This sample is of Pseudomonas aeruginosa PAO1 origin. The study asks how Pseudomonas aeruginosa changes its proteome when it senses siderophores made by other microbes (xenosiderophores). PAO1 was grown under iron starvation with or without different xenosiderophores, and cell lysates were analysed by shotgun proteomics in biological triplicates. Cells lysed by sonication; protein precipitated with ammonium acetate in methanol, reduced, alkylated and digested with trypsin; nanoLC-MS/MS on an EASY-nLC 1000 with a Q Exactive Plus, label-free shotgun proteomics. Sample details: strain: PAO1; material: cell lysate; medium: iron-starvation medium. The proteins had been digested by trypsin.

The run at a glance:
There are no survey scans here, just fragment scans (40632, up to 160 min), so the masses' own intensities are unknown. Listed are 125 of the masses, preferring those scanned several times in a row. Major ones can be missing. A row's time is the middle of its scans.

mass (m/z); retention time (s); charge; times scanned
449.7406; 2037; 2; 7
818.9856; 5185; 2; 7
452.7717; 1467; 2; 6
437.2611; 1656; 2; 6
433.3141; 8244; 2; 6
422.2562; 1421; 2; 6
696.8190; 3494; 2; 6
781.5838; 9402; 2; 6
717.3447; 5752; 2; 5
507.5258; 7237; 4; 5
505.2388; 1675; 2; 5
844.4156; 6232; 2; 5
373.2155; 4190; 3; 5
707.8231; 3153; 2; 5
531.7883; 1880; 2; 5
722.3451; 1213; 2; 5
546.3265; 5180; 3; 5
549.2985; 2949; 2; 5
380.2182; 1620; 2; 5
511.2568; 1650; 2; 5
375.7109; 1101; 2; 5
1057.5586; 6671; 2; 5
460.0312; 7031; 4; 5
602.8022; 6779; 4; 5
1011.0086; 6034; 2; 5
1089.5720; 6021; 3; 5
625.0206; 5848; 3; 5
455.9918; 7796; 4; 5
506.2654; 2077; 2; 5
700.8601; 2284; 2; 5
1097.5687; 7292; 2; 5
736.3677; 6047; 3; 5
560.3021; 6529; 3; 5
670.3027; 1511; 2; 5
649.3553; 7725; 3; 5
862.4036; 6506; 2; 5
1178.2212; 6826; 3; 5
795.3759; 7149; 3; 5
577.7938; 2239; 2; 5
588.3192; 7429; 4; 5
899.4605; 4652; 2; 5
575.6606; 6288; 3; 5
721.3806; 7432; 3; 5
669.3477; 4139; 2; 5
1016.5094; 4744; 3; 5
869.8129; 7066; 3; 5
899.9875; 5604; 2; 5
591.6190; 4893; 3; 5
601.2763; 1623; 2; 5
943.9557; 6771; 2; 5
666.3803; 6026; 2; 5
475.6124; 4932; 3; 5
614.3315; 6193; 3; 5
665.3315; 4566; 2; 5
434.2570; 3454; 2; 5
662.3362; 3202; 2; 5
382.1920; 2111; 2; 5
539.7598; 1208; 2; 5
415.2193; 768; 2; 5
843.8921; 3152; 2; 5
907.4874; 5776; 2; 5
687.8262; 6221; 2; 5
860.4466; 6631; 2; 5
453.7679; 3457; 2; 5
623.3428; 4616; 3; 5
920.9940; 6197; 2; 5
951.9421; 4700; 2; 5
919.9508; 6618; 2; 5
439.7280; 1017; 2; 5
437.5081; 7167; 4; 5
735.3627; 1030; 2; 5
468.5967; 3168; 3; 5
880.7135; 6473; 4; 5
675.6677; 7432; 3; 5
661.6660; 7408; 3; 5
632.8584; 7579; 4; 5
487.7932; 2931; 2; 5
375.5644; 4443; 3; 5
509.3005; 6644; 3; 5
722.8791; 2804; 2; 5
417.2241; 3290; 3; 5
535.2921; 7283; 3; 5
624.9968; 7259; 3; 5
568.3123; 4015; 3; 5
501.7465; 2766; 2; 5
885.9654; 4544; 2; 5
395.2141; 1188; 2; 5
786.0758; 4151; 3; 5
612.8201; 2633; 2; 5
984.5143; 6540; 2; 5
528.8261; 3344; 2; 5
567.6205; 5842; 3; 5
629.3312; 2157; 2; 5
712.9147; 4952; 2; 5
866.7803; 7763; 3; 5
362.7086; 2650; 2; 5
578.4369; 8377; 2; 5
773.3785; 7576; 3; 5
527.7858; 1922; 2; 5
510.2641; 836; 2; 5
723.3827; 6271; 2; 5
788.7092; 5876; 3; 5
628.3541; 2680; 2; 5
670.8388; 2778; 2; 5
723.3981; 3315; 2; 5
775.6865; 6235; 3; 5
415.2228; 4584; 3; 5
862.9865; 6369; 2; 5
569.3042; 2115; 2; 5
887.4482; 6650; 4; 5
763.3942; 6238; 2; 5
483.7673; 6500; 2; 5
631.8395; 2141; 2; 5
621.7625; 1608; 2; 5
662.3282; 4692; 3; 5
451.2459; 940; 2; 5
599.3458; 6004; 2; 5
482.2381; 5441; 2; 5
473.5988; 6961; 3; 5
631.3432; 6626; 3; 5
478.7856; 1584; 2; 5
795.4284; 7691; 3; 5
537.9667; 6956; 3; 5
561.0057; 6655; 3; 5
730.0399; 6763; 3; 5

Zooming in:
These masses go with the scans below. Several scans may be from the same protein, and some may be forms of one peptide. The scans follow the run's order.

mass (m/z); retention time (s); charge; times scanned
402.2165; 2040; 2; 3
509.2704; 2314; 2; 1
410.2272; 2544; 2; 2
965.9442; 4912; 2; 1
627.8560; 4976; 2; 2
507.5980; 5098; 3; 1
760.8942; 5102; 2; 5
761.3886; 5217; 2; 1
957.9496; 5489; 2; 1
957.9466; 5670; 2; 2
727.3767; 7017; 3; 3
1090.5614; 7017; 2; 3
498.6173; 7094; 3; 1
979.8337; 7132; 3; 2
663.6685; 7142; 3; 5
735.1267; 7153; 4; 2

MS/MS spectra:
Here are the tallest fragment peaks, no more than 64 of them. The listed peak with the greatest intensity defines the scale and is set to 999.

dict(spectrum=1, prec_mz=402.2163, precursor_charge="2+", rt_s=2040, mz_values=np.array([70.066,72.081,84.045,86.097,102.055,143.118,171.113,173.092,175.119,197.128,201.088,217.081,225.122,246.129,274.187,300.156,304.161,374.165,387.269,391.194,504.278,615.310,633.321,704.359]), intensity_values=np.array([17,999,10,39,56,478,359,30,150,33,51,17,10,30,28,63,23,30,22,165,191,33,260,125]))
Top candidate: VAELSER
Confidence: very strong, 99%
From: Pyoverdine biosynthesis protein PvdE (pvdE, Q9I183)
Explained peaks: imm V at 72.081 | imm E-H2O at 84.045 | imm L/I at 86.097 | imm E at 102.055 | a2 at 143.118 | b2 at 171.113 | int(AE-CO) at 173.092 | y1 at 175.119 | int(AE) at 201.088 | int(SE) at 217.081 | b3 at 300.156 | y2 at 304.161 | y3-NH3 at 374.165 | y3 at 391.194 | y4 at 504.278 | y5-H2O at 615.310 | y5 at 633.321 | y6 at 704.359

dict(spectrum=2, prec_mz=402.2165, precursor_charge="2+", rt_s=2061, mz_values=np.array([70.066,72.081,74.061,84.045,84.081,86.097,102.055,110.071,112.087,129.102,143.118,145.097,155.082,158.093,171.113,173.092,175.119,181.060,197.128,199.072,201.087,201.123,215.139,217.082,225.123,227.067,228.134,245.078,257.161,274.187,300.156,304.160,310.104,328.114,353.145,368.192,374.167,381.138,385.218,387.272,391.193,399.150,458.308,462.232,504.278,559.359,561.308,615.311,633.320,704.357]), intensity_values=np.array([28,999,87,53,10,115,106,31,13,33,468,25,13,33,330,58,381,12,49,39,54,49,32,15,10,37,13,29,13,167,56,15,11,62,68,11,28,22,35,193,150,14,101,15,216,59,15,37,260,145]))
The same precursor as scan 1 and at about the same time. The peaks in common include scan 1's b2, b3, y1, y2, y3, y4, y5 and y6.
Top candidate: VAELSER
Confidence: very strong, 99%
From: Pyoverdine biosynthesis protein PvdE (pvdE, Q9I183)
Explained peaks: imm V at 72.081 | imm E-H2O at 84.045 | imm L/I at 86.097 | imm E at 102.055 | imm R-NH3 at 112.087 | a2 at 143.118 | y1-NH3 at 158.093 | b2 at 171.113 | int(AE-CO) at 173.092 | y1 at 175.119 | int(SE-H2O) at 199.072 | int(AE) at 201.087 | int(LS) at 201.123 | int(SE) at 217.082 | b3 at 300.156 | y2 at 304.160 | y3-NH3 at 374.167 | y3 at 391.193 | y4 at 504.278 | y5-H2O at 615.311 | y5 at 633.320 | y6 at 704.357

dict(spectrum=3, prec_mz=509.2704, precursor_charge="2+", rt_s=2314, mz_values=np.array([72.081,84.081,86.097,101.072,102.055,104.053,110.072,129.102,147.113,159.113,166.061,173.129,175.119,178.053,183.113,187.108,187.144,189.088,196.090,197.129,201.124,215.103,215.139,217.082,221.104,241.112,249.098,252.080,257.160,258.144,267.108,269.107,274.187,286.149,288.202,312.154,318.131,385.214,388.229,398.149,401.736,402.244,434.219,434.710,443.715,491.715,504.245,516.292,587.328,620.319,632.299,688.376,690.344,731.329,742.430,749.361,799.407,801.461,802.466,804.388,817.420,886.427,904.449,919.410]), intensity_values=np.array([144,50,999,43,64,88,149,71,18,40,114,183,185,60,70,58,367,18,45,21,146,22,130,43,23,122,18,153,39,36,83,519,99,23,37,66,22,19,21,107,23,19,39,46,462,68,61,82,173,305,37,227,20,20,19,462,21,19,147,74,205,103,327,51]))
Top candidate: ISETANNIR
Confidence: very strong, 99%
From: Pyoverdine biosynthesis protein PvdE (pvdE, Q9I183)
Explained peaks: imm L/I at 86.097 | imm E at 102.055 | a2 at 173.129 | y1 at 175.119 | b2-H2O at 183.113 | int(SE-CO) at 189.088 | b2 at 201.124 | int(SE) at 217.082 | y2 at 288.202 | b3-H2O at 312.154 | int(SET) at 318.131 | y3 at 402.244 | y4 at 516.292 | y5 at 587.328 | y6 at 688.376 | y7-H2O at 799.407 | y7 at 817.420 | y8 at 904.449
Apparently also in the isolation window: MHESVMQR (2+, m/z 509.23): b2 at 269.107 | b3 at 398.149 | y3 at 434.219 | y5 at 620.319 | y6 at 749.361 | y7 at 886.427

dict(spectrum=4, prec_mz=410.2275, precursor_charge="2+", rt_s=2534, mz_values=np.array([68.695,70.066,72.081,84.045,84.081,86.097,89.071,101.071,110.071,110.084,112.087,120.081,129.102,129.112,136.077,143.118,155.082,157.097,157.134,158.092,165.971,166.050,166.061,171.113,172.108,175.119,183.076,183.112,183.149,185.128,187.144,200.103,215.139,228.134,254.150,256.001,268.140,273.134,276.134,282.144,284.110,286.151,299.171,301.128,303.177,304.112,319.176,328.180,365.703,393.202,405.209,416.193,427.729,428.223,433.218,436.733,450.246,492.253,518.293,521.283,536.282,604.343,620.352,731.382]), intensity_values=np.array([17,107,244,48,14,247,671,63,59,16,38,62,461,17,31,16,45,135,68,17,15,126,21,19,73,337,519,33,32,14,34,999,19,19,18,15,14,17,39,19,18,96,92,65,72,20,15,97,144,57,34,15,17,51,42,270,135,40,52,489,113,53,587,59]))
Top candidate: AQVAFQR
Confidence: very strong, 99%
From: Pyoverdine biosynthesis protein PvdE (pvdE, Q9I183)
Explained peaks: imm V at 72.081 | imm Q-NH3 at 84.045 | imm Q at 101.071 | imm R-NH3 at 112.087 | imm F at 120.081 | imm R at 129.112 | int(VA-CO) at 143.118 | y1-NH3 at 158.092 | int(VA) at 171.113 | a2 at 172.108 | y1 at 175.119 | b2-NH3 at 183.076 | b2 at 200.103 | int(QV) at 228.134 | int(FQ) at 276.134 | b3-NH3 at 282.144 | y2-NH3 at 286.151 | b3 at 299.171 | y2 at 303.177 | y3-NH3 at 433.218 | y3 at 450.246 | y4 at 521.283 | y5 at 620.352 | y6-NH3 at 731.382

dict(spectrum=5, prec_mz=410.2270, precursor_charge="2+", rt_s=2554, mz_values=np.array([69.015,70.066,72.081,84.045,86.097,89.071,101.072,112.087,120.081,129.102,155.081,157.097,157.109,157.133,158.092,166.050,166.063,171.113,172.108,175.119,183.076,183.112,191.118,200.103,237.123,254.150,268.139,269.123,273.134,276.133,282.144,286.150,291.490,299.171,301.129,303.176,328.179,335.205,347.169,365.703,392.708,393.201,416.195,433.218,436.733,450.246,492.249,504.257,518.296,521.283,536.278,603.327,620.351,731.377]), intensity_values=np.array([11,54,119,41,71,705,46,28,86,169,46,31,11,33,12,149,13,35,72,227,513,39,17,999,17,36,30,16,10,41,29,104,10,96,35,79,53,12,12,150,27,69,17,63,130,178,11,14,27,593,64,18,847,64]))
Same precursor as scan 4 and at about the same time. Recurring here: that scan's b2, b3, y1, y2, y3, y4 and y5.
Top candidate: AQVAFQR
Confidence: very strong, 99%
From: Pyoverdine biosynthesis protein PvdE (pvdE, Q9I183)
Explained peaks: imm V at 72.081 | imm Q-NH3 at 84.045 | imm Q at 101.072 | imm R-NH3 at 112.087 | imm F at 120.081 | y1-H2O at 157.109 | y1-NH3 at 158.092 | int(VA) at 171.113 | a2 at 172.108 | y1 at 175.119 | b2-NH3 at 183.076 | b2 at 200.103 | int(FQ) at 276.133 | b3-NH3 at 282.144 | y2-NH3 at 286.150 | b3 at 299.171 | y2 at 303.176 | int(AFQ) at 347.169 | y3-NH3 at 433.218 | y3 at 450.246 | y4-NH3 at 504.257 | y4 at 521.283 | y5-NH3 at 603.327 | y5 at 620.351 | y6-NH3 at 731.377

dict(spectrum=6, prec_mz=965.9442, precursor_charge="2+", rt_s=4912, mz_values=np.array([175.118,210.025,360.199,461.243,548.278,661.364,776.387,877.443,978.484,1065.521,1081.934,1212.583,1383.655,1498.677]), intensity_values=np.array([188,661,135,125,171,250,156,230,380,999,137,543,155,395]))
Top candidate: VSVM[Oxidation]DGNFSTTDLSTGQR
Confidence: very strong, 99%
From: Pyoverdine biosynthesis protein PvdE (pvdE, Q9I183)
Explained peaks: y1 at 175.118 | y3 at 360.199 | y4 at 461.243 | y5 at 548.278 | y6 at 661.364 | y7 at 776.387 | y8 at 877.443 | y9 at 978.484 | y10 at 1065.521 | y11 at 1212.583 | y13 at 1383.655 | y14 at 1498.677

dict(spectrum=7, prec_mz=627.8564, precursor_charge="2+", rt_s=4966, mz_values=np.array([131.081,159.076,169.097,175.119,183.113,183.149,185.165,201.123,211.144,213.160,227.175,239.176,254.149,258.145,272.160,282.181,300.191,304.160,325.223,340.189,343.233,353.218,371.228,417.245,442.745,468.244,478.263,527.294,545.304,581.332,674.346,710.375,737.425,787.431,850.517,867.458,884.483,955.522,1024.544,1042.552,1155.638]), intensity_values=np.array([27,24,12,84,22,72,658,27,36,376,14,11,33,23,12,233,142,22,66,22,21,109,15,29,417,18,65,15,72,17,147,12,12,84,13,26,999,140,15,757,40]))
Top candidate: VLSAPIEQIER
Confidence: very strong, 98%
From: Pyoverdine biosynthesis protein PvdE (pvdE, Q9I183)
Explained peaks: int(SA-CO) at 131.081 | int(SA) at 159.076 | int(AP) at 169.097 | y1 at 175.119 | int(LS-H2O) at 183.113 | int(PI-CO) at 183.149 | a2 at 185.165 | int(LS) at 201.123 | int(PI) at 211.144 | b2 at 213.160 | int(LSA-H2O) at 254.149 | int(LSA) at 272.160 | b3-H2O at 282.181 | b3 at 300.191 | y2 at 304.160 | int(PIE) at 340.189 | a4 at 343.233 | b4-H2O at 353.218 | b4 at 371.228 | y3 at 417.245 | y7++ at 442.745 | int(PIEQ) at 468.244 | y8++ at 478.263 | y4-H2O at 527.294 | y4 at 545.304 | int(PIEQI) at 581.332 | y5 at 674.346 | int(PIEQIE) at 710.375 | y6 at 787.431 | y7-NH3 at 867.458 | y7 at 884.483 | y8 at 955.522 | y9-H2O at 1024.544 | y9 at 1042.552 | y10 at 1155.638

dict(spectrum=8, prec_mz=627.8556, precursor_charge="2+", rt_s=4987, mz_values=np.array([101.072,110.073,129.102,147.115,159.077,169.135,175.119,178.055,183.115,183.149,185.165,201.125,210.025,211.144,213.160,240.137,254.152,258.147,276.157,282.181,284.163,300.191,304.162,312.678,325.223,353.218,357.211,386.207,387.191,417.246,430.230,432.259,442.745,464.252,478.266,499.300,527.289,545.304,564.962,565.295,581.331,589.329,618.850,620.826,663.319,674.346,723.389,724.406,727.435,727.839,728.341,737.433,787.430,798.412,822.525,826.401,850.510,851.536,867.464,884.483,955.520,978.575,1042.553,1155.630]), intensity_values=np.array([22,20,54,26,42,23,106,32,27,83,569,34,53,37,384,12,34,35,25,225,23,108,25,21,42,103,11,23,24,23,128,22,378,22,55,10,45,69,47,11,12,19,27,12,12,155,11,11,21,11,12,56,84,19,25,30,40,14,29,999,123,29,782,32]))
The same precursor as scan 7 and at about the same time. Recurring here: that scan's y5, y6, y7, y7++, y8, y8++, y9 and y10.
Top candidate: VLSAPIEQIER
Confidence: very strong, 98%
From: Pyoverdine biosynthesis protein PvdE (pvdE, Q9I183)
Explained peaks: int(SA) at 159.077 | y1 at 175.119 | int(PI-CO) at 183.149 | a2 at 185.165 | int(LS) at 201.125 | int(PI) at 211.144 | b2 at 213.160 | b3-H2O at 282.181 | b3 at 300.191 | y2 at 304.162 | b4-H2O at 353.218 | y3 at 417.246 | y7++ at 442.745 | y8++ at 478.266 | y4-H2O at 527.289 | y4 at 545.304 | int(PIEQI) at 581.331 | precursor-H2O++ at 618.850 | y5 at 674.346 | y6 at 787.430 | y7-NH3 at 867.464 | y7 at 884.483 | y8 at 955.520 | y9 at 1042.553 | y10 at 1155.630

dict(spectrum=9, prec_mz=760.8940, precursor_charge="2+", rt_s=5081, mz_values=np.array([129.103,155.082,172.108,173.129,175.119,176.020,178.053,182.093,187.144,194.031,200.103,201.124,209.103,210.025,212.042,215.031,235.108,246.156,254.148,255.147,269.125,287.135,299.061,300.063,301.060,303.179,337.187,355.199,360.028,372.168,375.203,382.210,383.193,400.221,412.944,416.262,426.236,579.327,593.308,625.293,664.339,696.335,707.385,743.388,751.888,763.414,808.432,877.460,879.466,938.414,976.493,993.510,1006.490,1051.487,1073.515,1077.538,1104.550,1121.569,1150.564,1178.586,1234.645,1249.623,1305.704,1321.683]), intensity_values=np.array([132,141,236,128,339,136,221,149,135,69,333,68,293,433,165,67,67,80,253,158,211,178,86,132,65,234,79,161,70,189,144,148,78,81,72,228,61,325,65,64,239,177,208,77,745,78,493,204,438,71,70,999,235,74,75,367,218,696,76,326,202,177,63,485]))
Top candidate: QASLQNATQYLQR
Confidence: very strong, 99%
From: Pyoverdine biosynthesis protein PvdE (pvdE, Q9I183)
Explained peaks: a2 at 172.108 | int(SL-CO) at 173.129 | y1 at 175.119 | b2-H2O at 182.093 | b2 at 200.103 | int(SL) at 201.124 | b3-H2O at 269.125 | b3 at 287.135 | y2 at 303.179 | b4-H2O at 382.210 | b4-NH3 at 383.193 | b4 at 400.221 | y3 at 416.262 | y4 at 579.327 | b6-NH3 at 625.293 | b7-NH3 at 696.335 | y5 at 707.385 | precursor-H2O++ at 751.888 | y6 at 808.432 | y7 at 879.466 | y8-NH3 at 976.493 | y8 at 993.510 | y9-NH3 at 1104.550 | y9 at 1121.569 | y10 at 1234.645 | y11 at 1321.683
Apparently also in the isolation window: ATVATAENVAAFEAR (2+, m/z 760.89): y2 at 246.156 | y5 at 593.308 | y6 at 664.339 | y7 at 763.414 | y9 at 1006.490 | y10 at 1077.538 | y11 at 1178.586 | y12 at 1249.623

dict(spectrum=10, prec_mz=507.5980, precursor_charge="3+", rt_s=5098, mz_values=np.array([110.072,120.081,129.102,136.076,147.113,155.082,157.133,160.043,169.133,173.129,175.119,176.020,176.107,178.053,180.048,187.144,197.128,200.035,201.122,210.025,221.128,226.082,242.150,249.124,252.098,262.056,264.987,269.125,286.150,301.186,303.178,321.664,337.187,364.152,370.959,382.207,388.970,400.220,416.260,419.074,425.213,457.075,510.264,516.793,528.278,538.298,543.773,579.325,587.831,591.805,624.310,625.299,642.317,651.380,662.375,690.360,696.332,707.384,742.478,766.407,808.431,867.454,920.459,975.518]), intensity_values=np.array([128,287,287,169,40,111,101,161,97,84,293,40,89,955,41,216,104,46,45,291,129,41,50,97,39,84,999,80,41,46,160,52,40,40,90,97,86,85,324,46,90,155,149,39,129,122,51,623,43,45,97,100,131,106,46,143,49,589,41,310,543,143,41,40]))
The same neutral mass as scan 9, in a different charge state and at about the same time. The peaks in common include scan 9's b4, y1, y2, y3, y4, y5 and y6.
Top candidate: QASLQNATQYLQR
Confidence: very strong, 99%
From: Pyoverdine biosynthesis protein PvdE (pvdE, Q9I183)
Explained peaks: imm Y at 136.076 | y1 at 175.119 | b3-H2O at 269.125 | y2-NH3 at 286.150 | y2 at 303.178 | b4-H2O at 382.207 | b4 at 400.220 | y3 at 416.260 | b5-H2O at 510.264 | b5 at 528.278 | y4 at 579.325 | b6-H2O at 624.310 | b6-NH3 at 625.299 | b6 at 642.317 | y5-NH3 at 690.360 | b7-NH3 at 696.332 | y5 at 707.384 | y6 at 808.431

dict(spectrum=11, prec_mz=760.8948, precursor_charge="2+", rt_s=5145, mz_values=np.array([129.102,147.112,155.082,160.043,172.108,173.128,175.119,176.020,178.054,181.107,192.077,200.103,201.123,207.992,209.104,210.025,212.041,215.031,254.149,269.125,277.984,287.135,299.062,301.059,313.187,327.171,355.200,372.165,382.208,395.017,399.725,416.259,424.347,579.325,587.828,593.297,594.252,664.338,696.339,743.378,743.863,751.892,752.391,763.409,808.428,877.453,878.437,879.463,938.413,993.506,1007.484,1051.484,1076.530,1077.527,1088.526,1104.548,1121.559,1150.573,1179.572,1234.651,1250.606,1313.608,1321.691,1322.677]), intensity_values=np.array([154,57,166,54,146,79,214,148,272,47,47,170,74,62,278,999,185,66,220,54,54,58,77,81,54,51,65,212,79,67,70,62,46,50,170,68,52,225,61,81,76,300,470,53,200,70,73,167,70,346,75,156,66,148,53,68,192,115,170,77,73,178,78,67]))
The same precursor as scan 9. Recurring here: scan 9's y3, y4, y6, y7, y8, y9, y10 and y11.
Top candidate: QASLQNATQYLQR
Confidence: very strong, 99%
From: Pyoverdine biosynthesis protein PvdE (pvdE, Q9I183)
Explained peaks: a2 at 172.108 | y1 at 175.119 | b2 at 200.103 | b3-H2O at 269.125 | b3 at 287.135 | b4-H2O at 382.208 | y3 at 416.259 | y4 at 579.325 | b7-NH3 at 696.339 | precursor-H2O++ at 751.892 | precursor-NH3++ at 752.391 | y6 at 808.428 | y7 at 879.463 | y8 at 993.506 | y9-NH3 at 1104.548 | y9 at 1121.559 | y10 at 1234.651 | y11 at 1321.691

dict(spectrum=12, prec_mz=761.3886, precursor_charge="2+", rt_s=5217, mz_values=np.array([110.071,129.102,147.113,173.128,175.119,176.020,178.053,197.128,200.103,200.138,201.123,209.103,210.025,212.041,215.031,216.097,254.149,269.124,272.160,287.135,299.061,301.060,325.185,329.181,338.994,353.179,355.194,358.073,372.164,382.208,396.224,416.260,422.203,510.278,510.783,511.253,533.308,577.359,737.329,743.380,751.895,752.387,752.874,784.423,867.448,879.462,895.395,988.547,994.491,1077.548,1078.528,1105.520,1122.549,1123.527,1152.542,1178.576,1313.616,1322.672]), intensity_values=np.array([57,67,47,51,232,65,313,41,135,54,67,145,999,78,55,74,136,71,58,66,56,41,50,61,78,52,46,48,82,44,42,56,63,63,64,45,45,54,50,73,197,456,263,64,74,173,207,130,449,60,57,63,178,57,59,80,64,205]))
Relative to scan 11, this peptide measures about 0.99 Da heavier. Shared peaks include that scan's b2, b3, y1, y3 and y7. Shifted by that mass: that scan's y8 to 994.491, y9 to 1122.549, y11 to 1322.672.
Top candidate: QASLQN[Deamidated]ATQYLQR
Confidence: very strong, 99%
From: Pyoverdine biosynthesis protein PvdE (pvdE, Q9I183)
Explained peaks: y1 at 175.119 | b2 at 200.103 | int(ASL-H2O) at 254.149 | b3-H2O at 269.124 | int(ASL) at 272.160 | b3 at 287.135 | int(SLQ) at 329.181 | b4-H2O at 382.208 | y3 at 416.260 | b5-NH3 at 511.253 | precursor-H2O++ at 752.387 | precursor-NH3++ at 752.874 | y7 at 879.462 | y8 at 994.491 | y9-NH3 at 1105.520 | y9 at 1122.549 | y11 at 1322.672

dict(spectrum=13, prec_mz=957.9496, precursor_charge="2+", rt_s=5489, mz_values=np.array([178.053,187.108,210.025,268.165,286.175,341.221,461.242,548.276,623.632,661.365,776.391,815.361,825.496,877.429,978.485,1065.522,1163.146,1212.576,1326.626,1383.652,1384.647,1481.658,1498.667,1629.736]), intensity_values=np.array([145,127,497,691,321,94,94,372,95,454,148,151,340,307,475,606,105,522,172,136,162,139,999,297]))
Compared with scan 6, the neutral mass is about 15.99 Da lighter. Shared peaks include scan 6's y6, y7, y8, y9, y10, y11, y13 and y14.
Top candidate: VSVMDGNFSTTDLSTGQR
Confidence: very strong, 99%
From: Pyoverdine biosynthesis protein PvdE (pvdE, Q9I183)
Explained peaks: b2 at 187.108 | b3-H2O at 268.165 | b3 at 286.175 | y4 at 461.242 | y5 at 548.276 | y6 at 661.365 | y7 at 776.391 | y15++ at 815.361 | y8 at 877.429 | y9 at 978.485 | y10 at 1065.522 | y11 at 1212.576 | y12 at 1326.626 | y13 at 1383.652 | y13 isotope at 1384.647 | y14-NH3 at 1481.658 | y14 at 1498.667 | y15 at 1629.736

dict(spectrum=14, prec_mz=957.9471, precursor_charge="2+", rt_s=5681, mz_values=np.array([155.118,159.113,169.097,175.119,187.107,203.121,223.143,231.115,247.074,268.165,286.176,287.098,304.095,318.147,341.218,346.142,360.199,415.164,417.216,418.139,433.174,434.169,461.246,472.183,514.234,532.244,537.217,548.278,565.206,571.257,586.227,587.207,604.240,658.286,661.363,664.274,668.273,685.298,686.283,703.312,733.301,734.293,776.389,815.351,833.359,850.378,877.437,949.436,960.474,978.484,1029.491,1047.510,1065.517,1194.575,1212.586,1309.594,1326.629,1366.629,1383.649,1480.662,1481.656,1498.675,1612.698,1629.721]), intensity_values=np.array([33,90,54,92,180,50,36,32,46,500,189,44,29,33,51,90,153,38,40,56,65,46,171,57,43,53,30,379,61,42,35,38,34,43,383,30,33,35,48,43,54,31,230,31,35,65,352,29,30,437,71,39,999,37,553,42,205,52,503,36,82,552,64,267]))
Same precursor as scan 13, but 3 min later. Shared peaks include scan 13's y8, y9, y10, y11, y12, y13, y14 and y15.
Top candidate: VSVMDGNFSTTDLSTGQR
Confidence: very strong, 99%
From: Pyoverdine biosynthesis protein PvdE (pvdE, Q9I183)
Explained peaks: a2 at 159.113 | b2-H2O at 169.097 | y1 at 175.119 | b2 at 187.107 | int(VM-CO) at 203.121 | int(VM) at 231.115 | int(MD) at 247.074 | b3-H2O at 268.165 | b3 at 286.176 | int(DGN) at 287.098 | int(MDG) at 304.095 | int(SVM) at 318.147 | int(VMD) at 346.142 | y3 at 360.199 | b4 at 417.216 | int(MDGN) at 418.139 | int(SVMD) at 433.174 | int(DGNF) at 434.169 | y4 at 461.246 | b5-H2O at 514.234 | b5 at 532.244 | y5 at 548.278 | b6-H2O at 571.257 | y6 at 661.363 | b7-H2O at 685.298 | b7-NH3 at 686.283 | b7 at 703.312 | y7 at 776.389 | b8 at 850.378 | y8 at 877.437 | precursor-NH3++ at 949.436 | y9-H2O at 960.474 | y9 at 978.484 | y10-H2O at 1047.510 | y10 at 1065.517 | y11-H2O at 1194.575 | y11 at 1212.586 | y12-NH3 at 1309.594 | y12 at 1326.629 | y13-NH3 at 1366.629 | y13 at 1383.649 | y14-H2O at 1480.662 | y14-NH3 at 1481.656 | y14 at 1498.675 | y15 at 1629.721

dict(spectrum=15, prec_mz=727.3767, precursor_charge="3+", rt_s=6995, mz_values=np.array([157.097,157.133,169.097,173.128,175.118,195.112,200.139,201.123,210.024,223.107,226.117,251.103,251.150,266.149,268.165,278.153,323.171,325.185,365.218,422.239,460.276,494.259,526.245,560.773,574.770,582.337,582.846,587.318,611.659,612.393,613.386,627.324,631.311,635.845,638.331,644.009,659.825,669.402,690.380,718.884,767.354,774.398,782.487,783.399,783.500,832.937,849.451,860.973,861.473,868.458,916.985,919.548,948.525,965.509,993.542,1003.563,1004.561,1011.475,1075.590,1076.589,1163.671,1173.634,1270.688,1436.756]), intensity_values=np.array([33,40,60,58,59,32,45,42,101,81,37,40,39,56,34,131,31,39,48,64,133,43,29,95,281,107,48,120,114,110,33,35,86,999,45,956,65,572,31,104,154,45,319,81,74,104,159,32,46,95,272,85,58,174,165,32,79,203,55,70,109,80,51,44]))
Top candidate: YSPPAVEGSEPFHLGPINLR
Confidence: very strong, 99%
From: Pyoverdine biosynthesis protein PvdE (pvdE, Q9I183)
Explained peaks: y1 at 175.118 | a2 at 223.107 | b2 at 251.103 | int(PPA) at 266.149 | int(PAV) at 268.165 | int(PIN) at 325.185 | int(PPAV) at 365.218 | y8++ at 460.276 | int(PPAVE) at 494.259 | y10++ at 582.337 | y17+++ at 611.659 | y18+++ at 644.009 | y6 at 669.402 | y12++ at 690.380 | y13++ at 718.884 | y14-H2O++ at 774.398 | y7 at 782.487 | y14++ at 783.399 | y15++ at 832.937 | y16++ at 868.458 | y17++ at 916.985 | y8 at 919.548 | y18++ at 965.509 | y10 at 1163.671 | y13 at 1436.756

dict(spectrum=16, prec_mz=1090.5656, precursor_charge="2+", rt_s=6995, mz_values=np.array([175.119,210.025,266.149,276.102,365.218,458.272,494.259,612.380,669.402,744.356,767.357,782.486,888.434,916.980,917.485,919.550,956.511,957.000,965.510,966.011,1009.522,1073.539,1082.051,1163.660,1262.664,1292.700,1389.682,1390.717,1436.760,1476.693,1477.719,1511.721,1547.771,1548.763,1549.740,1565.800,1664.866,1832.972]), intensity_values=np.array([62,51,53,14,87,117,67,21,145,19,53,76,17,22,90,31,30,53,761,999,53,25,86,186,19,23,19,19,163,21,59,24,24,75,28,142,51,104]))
The same neutral mass as scan 15, in a different charge state and at about the same time. Recurring here: that scan's y1, y6, y7, y8, y10, y13, y17++ and y18++.
Top candidate: YSPPAVEGSEPFHLGPINLR
Confidence: very strong, 99%
From: Pyoverdine biosynthesis protein PvdE (pvdE, Q9I183)
Explained peaks: y1 at 175.119 | int(PPA) at 266.149 | int(PPAV) at 365.218 | int(PPAVE) at 494.259 | y5 at 612.380 | y6 at 669.402 | b7 at 744.356 | y7 at 782.486 | y17++ at 916.980 | y8 at 919.550 | y18-H2O++ at 956.511 | y18-NH3++ at 957.000 | y18++ at 965.510 | y18++ isotope at 966.011 | precursor-NH3++ at 1082.051 | y10 at 1163.660 | y11 at 1292.700 | y13 at 1436.760 | b14 at 1511.721 | y14-H2O at 1547.771 | y14-NH3 at 1548.763 | y14 at 1565.800 | y15 at 1664.866 | y17 at 1832.972

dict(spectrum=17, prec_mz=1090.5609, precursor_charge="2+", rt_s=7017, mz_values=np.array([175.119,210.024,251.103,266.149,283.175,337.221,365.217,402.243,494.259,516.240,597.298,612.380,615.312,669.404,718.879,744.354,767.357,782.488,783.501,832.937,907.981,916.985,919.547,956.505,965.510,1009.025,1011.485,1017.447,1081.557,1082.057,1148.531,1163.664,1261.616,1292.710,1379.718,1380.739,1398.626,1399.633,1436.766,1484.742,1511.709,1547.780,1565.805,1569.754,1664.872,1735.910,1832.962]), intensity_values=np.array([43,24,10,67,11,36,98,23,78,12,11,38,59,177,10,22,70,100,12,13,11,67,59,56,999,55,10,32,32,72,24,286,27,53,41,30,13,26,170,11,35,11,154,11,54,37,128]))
The same neutral mass as scan 15, in a different charge state and at about the same time. Recurring here: that scan's y7, y8, y10, y13, y13++, y15++, y17++ and y18++.
Top candidate: YSPPAVEGSEPFHLGPINLR
Confidence: very strong, 99%
From: Pyoverdine biosynthesis protein PvdE (pvdE, Q9I183)
Explained peaks: y1 at 175.119 | b2 at 251.103 | int(PPA) at 266.149 | int(PPAV) at 365.217 | y3 at 402.243 | int(PPAVE) at 494.259 | b5 at 516.240 | b6-H2O at 597.298 | y5 at 612.380 | b6 at 615.312 | y6 at 669.404 | y13++ at 718.879 | b7 at 744.354 | y7 at 782.488 | y15++ at 832.937 | y17-H2O++ at 907.981 | y17++ at 916.985 | y8 at 919.547 | y18-H2O++ at 956.505 | y18++ at 965.510 | y19++ at 1009.025 | b10 at 1017.447 | precursor-H2O++ at 1081.557 | precursor-NH3++ at 1082.057 | y10 at 1163.664 | y11 at 1292.710 | b13 at 1398.626 | y13 at 1436.766 | b14 at 1511.709 | y14-H2O at 1547.780 | y14 at 1565.805 | y15 at 1664.872 | y16 at 1735.910 | y17 at 1832.962

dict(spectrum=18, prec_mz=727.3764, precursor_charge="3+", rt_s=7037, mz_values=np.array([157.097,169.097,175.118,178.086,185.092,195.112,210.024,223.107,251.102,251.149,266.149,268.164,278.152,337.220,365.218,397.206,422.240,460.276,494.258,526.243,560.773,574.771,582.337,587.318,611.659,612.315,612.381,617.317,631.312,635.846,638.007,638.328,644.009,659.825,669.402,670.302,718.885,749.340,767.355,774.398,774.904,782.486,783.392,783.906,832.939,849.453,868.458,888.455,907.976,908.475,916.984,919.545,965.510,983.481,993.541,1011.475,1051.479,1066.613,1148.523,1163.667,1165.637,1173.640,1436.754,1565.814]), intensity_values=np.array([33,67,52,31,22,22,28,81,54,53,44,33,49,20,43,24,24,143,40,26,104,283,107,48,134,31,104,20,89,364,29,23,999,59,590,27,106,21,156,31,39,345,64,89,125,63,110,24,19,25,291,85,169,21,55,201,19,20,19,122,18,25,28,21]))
The same neutral mass as scan 17, in a different charge state and at about the same time. Recurring here: that scan's y8, y10, y13, y13++, y14, y15++, y17++ and y18++.
Top candidate: YSPPAVEGSEPFHLGPINLR
Confidence: very strong, 99%
From: Pyoverdine biosynthesis protein PvdE (pvdE, Q9I183)
Explained peaks: int(SP-CO) at 157.097 | int(PA) at 169.097 | y1 at 175.118 | int(SP) at 185.092 | int(PP) at 195.112 | a2 at 223.107 | b2 at 251.102 | int(HL) at 251.149 | int(PPA) at 266.149 | int(PAV) at 268.164 | int(PPAV) at 365.218 | int(PAVE) at 397.206 | y8++ at 460.276 | int(PPAVE) at 494.258 | y10++ at 582.337 | y17+++ at 611.659 | y5 at 612.381 | y18+++ at 644.009 | y6 at 669.402 | y13++ at 718.885 | y14-H2O++ at 774.398 | y14-H2O++ isotope at 774.904 | y7 at 782.486 | y15++ at 832.939 | y16++ at 868.458 | y17-H2O++ at 907.976 | y17-NH3++ at 908.475 | y17++ at 916.984 | y8 at 919.545 | y18++ at 965.510 | y9 at 1066.613 | y10 at 1163.667 | y13 at 1436.754 | y14 at 1565.814

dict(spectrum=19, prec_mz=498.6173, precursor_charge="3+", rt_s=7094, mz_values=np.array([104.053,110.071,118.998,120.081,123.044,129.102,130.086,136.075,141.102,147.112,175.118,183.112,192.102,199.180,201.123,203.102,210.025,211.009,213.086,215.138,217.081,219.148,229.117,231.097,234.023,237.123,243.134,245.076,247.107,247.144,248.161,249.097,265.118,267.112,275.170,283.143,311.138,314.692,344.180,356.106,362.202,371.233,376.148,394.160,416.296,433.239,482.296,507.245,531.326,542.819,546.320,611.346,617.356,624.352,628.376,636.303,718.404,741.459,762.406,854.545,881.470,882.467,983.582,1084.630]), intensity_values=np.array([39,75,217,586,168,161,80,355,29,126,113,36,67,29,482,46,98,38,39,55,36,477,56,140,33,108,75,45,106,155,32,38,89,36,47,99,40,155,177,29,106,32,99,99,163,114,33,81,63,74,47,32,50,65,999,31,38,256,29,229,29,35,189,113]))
Top candidate: VFYTELLPDLKR
Confidence: very strong, 99%
From: Pyoverdine biosynthesis protein PvdE (pvdE, Q9I183)
Explained peaks: imm F at 120.081 | imm Y at 136.075 | y1 at 175.118 | int(DL-CO) at 201.123 | int(TE-CO) at 203.102 | int(PD) at 213.086 | int(EL-CO) at 215.138 | a2 at 219.148 | int(DL) at 229.117 | int(TE) at 231.097 | int(YT-CO) at 237.123 | int(EL) at 243.134 | int(YT-H2O) at 247.107 | b2 at 247.144 | int(YT) at 265.118 | int(FY-CO) at 283.143 | int(FY) at 311.138 | y5++ at 314.692 | int(TEL) at 344.180 | y6++ at 371.233 | int(YTE-H2O) at 376.148 | int(YTE) at 394.160 | y3 at 416.296 | int(YTEL) at 507.245 | y4 at 531.326 | y9++ at 542.819 | y5-NH3 at 611.346 | y10++ at 624.352 | y5 at 628.376 | y6 at 741.459 | y7 at 854.545 | y8 at 983.582 | y9 at 1084.630

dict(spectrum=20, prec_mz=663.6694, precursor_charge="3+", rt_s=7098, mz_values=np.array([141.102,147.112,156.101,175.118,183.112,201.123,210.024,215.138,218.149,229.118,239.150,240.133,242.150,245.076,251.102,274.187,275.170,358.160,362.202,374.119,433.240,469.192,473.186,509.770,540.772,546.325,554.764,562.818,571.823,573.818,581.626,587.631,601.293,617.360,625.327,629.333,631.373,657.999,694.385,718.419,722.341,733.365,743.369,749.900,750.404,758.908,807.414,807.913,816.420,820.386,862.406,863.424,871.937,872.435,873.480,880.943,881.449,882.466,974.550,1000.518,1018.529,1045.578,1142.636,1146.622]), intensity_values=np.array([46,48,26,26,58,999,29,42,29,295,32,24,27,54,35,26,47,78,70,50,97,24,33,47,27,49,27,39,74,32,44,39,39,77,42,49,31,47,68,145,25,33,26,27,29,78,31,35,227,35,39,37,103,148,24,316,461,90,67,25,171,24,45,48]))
Top candidate: DLEDELQKHYTAIASGAK
Confidence: very strong, 99%
From: Pyoverdine biosynthesis protein PvdE (pvdE, Q9I183)
Explained peaks: y1 at 147.112 | a2 at 201.123 | y2 at 218.149 | b2 at 229.118 | int(LQ) at 242.150 | int(ED) at 245.076 | y3 at 275.170 | b3 at 358.160 | y4 at 362.202 | int(EDE) at 374.119 | y5 at 433.240 | b4 at 473.186 | y10++ at 509.770 | y6 at 546.325 | b9++ at 554.764 | y11++ at 573.818 | y16+++ at 587.631 | y7 at 617.360 | y17+++ at 625.327 | y12-NH3++ at 629.333 | y13++ at 694.385 | b12++ at 722.341 | y14-H2O++ at 749.900 | y14-H2O++ isotope at 750.404 | y14++ at 758.908 | y15-H2O++ at 807.414 | y15-NH3++ at 807.913 | y15++ at 816.420 | y16-H2O++ at 871.937 | y16-NH3++ at 872.435 | y16++ at 880.943 | y16++ isotope at 881.449 | y10-H2O at 1000.518 | y10 at 1018.529 | y11 at 1146.622

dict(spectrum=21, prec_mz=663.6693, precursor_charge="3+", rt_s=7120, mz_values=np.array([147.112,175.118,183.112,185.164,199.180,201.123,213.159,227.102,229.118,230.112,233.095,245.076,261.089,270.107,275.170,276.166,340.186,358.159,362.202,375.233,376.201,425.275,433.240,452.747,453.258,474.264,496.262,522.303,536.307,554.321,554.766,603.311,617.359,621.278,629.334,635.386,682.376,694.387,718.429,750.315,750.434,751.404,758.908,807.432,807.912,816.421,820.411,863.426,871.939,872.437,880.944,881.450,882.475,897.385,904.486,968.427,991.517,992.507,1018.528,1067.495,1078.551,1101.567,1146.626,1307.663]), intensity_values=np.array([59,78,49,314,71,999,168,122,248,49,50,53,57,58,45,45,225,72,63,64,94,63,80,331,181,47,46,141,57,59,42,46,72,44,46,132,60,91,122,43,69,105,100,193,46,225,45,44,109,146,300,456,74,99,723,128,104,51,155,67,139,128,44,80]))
The same precursor as scan 20 and at about the same time. Recurring here: that scan's y5, y7, y10, y11, y13++, y14++, y15++ and y16++.
Top candidate: DLEDELQKHYTAIASGAK
Confidence: very strong, 99%
From: Pyoverdine biosynthesis protein PvdE (pvdE, Q9I183)
Explained peaks: y1 at 147.112 | a2 at 201.123 | b2 at 229.118 | y3 at 275.170 | b3 at 358.159 | y4 at 362.202 | y5 at 433.240 | b9++ at 554.766 | y7 at 617.359 | y12-NH3++ at 629.334 | y13++ at 694.387 | y14++ at 758.908 | y15-NH3++ at 807.912 | y15++ at 816.421 | y16-H2O++ at 871.939 | y16-H2O++ isotope at 872.437 | y16++ at 880.944 | y16++ isotope at 881.450 | y10 at 1018.528 | y11 at 1146.626

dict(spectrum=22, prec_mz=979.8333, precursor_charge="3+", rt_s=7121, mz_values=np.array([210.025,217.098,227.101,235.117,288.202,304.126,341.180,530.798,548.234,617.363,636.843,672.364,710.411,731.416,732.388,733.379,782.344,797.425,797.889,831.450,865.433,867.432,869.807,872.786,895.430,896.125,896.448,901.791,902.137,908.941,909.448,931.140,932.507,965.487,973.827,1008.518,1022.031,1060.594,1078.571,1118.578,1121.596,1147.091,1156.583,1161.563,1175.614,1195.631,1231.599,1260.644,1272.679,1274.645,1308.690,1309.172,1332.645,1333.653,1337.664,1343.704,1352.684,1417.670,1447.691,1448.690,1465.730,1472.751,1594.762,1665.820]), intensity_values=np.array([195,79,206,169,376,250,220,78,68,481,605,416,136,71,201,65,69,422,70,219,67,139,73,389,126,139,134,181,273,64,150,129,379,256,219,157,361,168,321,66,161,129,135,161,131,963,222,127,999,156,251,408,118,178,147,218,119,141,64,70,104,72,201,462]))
Top candidate: FSSPEPHLLLSEQEAPDKTVDSLELR
Confidence: very strong, 99%
From: Pyoverdine biosynthesis protein PvdE (pvdE, Q9I183)
Explained peaks: b2-H2O at 217.098 | int(PE) at 227.101 | int(PH) at 235.117 | y2 at 288.202 | b3-H2O at 304.126 | int(PDK) at 341.180 | y9++ at 530.798 | b5 at 548.234 | y5 at 617.363 | y11++ at 636.843 | y12++ at 672.364 | y6 at 732.388 | b13++ at 733.379 | b7 at 782.344 | b14++ at 797.889 | y7 at 831.450 | y15++ at 865.433 | a8 at 867.432 | y23+++ at 872.786 | b8 at 895.430 | y24+++ at 901.791 | y16++ at 908.941 | y8 at 932.507 | y17++ at 965.487 | precursor-H2O+++ at 973.827 | b9 at 1008.518 | y18++ at 1022.031 | y9 at 1060.594 | y19++ at 1078.571 | b10 at 1121.596 | y20++ at 1147.091 | y10 at 1175.614 | y21++ at 1195.631 | y11 at 1272.679 | y23++ at 1308.690 | b12 at 1337.664 | y12 at 1343.704 | b13-NH3 at 1448.690 | b13 at 1465.730 | y13 at 1472.751 | b14 at 1594.762 | b15 at 1665.820

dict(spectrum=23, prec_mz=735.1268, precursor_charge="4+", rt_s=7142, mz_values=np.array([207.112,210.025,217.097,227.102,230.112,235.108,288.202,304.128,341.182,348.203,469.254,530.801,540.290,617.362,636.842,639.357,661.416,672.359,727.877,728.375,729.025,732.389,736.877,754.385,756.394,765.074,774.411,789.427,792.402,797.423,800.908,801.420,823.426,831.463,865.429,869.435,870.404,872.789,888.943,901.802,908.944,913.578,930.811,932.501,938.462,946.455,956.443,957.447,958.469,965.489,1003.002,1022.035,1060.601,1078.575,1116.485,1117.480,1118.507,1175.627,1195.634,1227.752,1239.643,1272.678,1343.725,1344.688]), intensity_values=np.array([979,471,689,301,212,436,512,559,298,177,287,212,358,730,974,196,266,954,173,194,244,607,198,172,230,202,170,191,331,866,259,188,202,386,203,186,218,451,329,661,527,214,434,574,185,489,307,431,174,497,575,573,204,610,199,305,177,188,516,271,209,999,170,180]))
The same neutral mass as scan 22, in a different charge state and at about the same time. Shared peaks include scan 22's y15++, y16++, y17++, y18++, y19++, y21++, y23+++ and y24+++.
Top candidate: FSSPEPHLLLSEQEAPDKTVDSLELR
Confidence: very strong, 99%
From: Pyoverdine biosynthesis protein PvdE (pvdE, Q9I183)
Explained peaks: a2 at 207.112 | b2-H2O at 217.097 | int(PE) at 227.102 | b2 at 235.108 | y2 at 288.202 | b3-H2O at 304.128 | int(PDK) at 341.182 | int(PHL) at 348.203 | y9++ at 530.801 | y5 at 617.362 | y11++ at 636.842 | y12++ at 672.359 | y13-H2O++ at 727.877 | y13-NH3++ at 728.375 | y6 at 732.389 | y13++ at 736.877 | y20+++ at 765.074 | y14-NH3++ at 792.402 | y21+++ at 797.423 | y14++ at 800.908 | y7 at 831.463 | y15++ at 865.429 | y23+++ at 872.789 | y24+++ at 901.802 | y16++ at 908.944 | y25+++ at 930.811 | y8 at 932.501 | y17++ at 965.489 | y18++ at 1022.035 | y9 at 1060.601 | y19++ at 1078.575 | y10 at 1175.627 | y21++ at 1195.634 | y11 at 1272.678 | y12 at 1343.725

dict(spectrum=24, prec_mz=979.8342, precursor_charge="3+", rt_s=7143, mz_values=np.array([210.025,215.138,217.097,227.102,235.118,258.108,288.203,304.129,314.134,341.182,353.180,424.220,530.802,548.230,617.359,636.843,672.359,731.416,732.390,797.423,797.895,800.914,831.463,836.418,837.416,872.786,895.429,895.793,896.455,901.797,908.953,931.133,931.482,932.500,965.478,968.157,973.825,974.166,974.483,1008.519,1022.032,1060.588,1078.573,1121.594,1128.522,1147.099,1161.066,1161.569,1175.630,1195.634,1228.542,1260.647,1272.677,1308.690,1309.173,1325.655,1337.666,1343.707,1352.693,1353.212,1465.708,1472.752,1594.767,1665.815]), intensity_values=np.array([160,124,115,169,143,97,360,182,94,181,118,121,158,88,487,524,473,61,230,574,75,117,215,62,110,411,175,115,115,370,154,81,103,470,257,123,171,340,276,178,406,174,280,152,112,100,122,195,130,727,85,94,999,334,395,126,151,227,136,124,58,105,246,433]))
Same neutral mass as scan 23, in a different charge state and at about the same time. Recurring here: scan 23's y14++, y16++, y17++, y18++, y19++, y21++, y23+++ and y24+++.
Top candidate: FSSPEPHLLLSEQEAPDKTVDSLELR
Confidence: very strong, 99%
From: Pyoverdine biosynthesis protein PvdE (pvdE, Q9I183)
Explained peaks: b2-H2O at 217.097 | int(PE) at 227.102 | int(PH) at 235.118 | int(EQ) at 258.108 | y2 at 288.203 | b3-H2O at 304.129 | int(SPE) at 314.134 | int(PDK) at 341.182 | y9++ at 530.802 | b5 at 548.230 | y5 at 617.359 | y11++ at 636.843 | y12++ at 672.359 | y6 at 732.390 | b14++ at 797.895 | y14++ at 800.914 | y7 at 831.463 | y23+++ at 872.786 | b8 at 895.429 | y24+++ at 901.797 | y16++ at 908.953 | y8 at 932.500 | y17++ at 965.478 | precursor-H2O+++ at 973.825 | precursor-NH3+++ at 974.166 | b9 at 1008.519 | y18++ at 1022.032 | y9 at 1060.588 | y19++ at 1078.573 | b10 at 1121.594 | y20++ at 1147.099 | b21++ at 1161.066 | b21++ isotope at 1161.569 | y10 at 1175.630 | y21++ at 1195.634 | y11 at 1272.677 | y23++ at 1308.690 | b24++ at 1325.655 | b12 at 1337.666 | y12 at 1343.707 | b13 at 1465.708 | y13 at 1472.752 | b14 at 1594.767 | b15 at 1665.815

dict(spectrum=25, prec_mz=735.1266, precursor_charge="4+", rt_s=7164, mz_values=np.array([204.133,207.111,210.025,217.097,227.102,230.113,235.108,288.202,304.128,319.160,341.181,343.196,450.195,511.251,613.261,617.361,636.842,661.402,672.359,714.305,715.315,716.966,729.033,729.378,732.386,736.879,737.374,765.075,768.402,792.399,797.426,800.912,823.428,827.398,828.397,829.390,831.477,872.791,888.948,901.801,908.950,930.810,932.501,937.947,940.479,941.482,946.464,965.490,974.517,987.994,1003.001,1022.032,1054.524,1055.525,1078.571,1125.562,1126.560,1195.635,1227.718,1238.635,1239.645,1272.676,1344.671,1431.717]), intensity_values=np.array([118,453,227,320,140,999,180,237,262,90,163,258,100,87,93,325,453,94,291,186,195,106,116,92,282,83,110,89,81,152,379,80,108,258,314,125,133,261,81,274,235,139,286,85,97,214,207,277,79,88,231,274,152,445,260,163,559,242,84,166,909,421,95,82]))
The same neutral mass as scan 22, in a different charge state. The peaks in common include scan 22's y12++, y16++, y17++, y18++, y19++, y21++, y23+++ and y24+++.
Top candidate: FSSPEPHLLLSEQEAPDKTVDSLELR
Confidence: very strong, 99%
From: Pyoverdine biosynthesis protein PvdE (pvdE, Q9I183)
Explained peaks: a2 at 207.111 | b2-H2O at 217.097 | int(PE) at 227.102 | b2 at 235.108 | y2 at 288.202 | b3-H2O at 304.128 | int(PDK) at 341.181 | y5 at 617.361 | y11++ at 636.842 | int(PHLLLS) at 661.402 | y12++ at 672.359 | y6 at 732.386 | y13++ at 736.879 | y13++ isotope at 737.374 | y20+++ at 765.075 | y14-NH3++ at 792.399 | y21+++ at 797.426 | y14++ at 800.912 | y23+++ at 872.791 | y24+++ at 901.801 | y16++ at 908.950 | y25+++ at 930.810 | y8 at 932.501 | y17++ at 965.490 | y18++ at 1022.032 | y19++ at 1078.571 | y21++ at 1195.635 | y11 at 1272.676

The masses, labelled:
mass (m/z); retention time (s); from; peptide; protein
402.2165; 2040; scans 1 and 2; VAELSER; pvdE
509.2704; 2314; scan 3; ISETANNIR; pvdE
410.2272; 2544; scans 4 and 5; AQVAFQR; pvdE
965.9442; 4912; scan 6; VSVM[Oxidation]DGNFSTTDLSTGQR; pvdE
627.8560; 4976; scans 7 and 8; VLSAPIEQIER; pvdE
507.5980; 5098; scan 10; QASLQNATQYLQR; pvdE
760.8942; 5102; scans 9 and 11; QASLQNATQYLQR; pvdE
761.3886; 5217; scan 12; QASLQN[Deamidated]ATQYLQR; pvdE
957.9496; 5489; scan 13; VSVMDGNFSTTDLSTGQR; pvdE
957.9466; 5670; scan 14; VSVMDGNFSTTDLSTGQR; pvdE
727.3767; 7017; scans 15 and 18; YSPPAVEGSEPFHLGPINLR; pvdE
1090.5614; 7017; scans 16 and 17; YSPPAVEGSEPFHLGPINLR; pvdE
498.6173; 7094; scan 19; VFYTELLPDLKR; pvdE
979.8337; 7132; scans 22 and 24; FSSPEPHLLLSEQEAPDKTVDSLELR; pvdE
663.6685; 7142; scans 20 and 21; DLEDELQKHYTAIASGAK; pvdE
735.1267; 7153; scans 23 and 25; FSSPEPHLLLSEQEAPDKTVDSLELR; pvdE

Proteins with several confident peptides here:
- Scans 1, 2, 3, 4, 5, 6, 7, 8, 9, 10, 11, 12, 13, 14, 15, 16, 17, 18, 19, 20, 21, 22, 23, 24 and 25: 10 peptides of Pyoverdine biosynthesis protein PvdE (pvdE, Q9I183). These scans cover residues 99-109, 188-205, 222-230, 300-339, 343-362, 434-446, 453-470 and 502-513 of its 549 residues.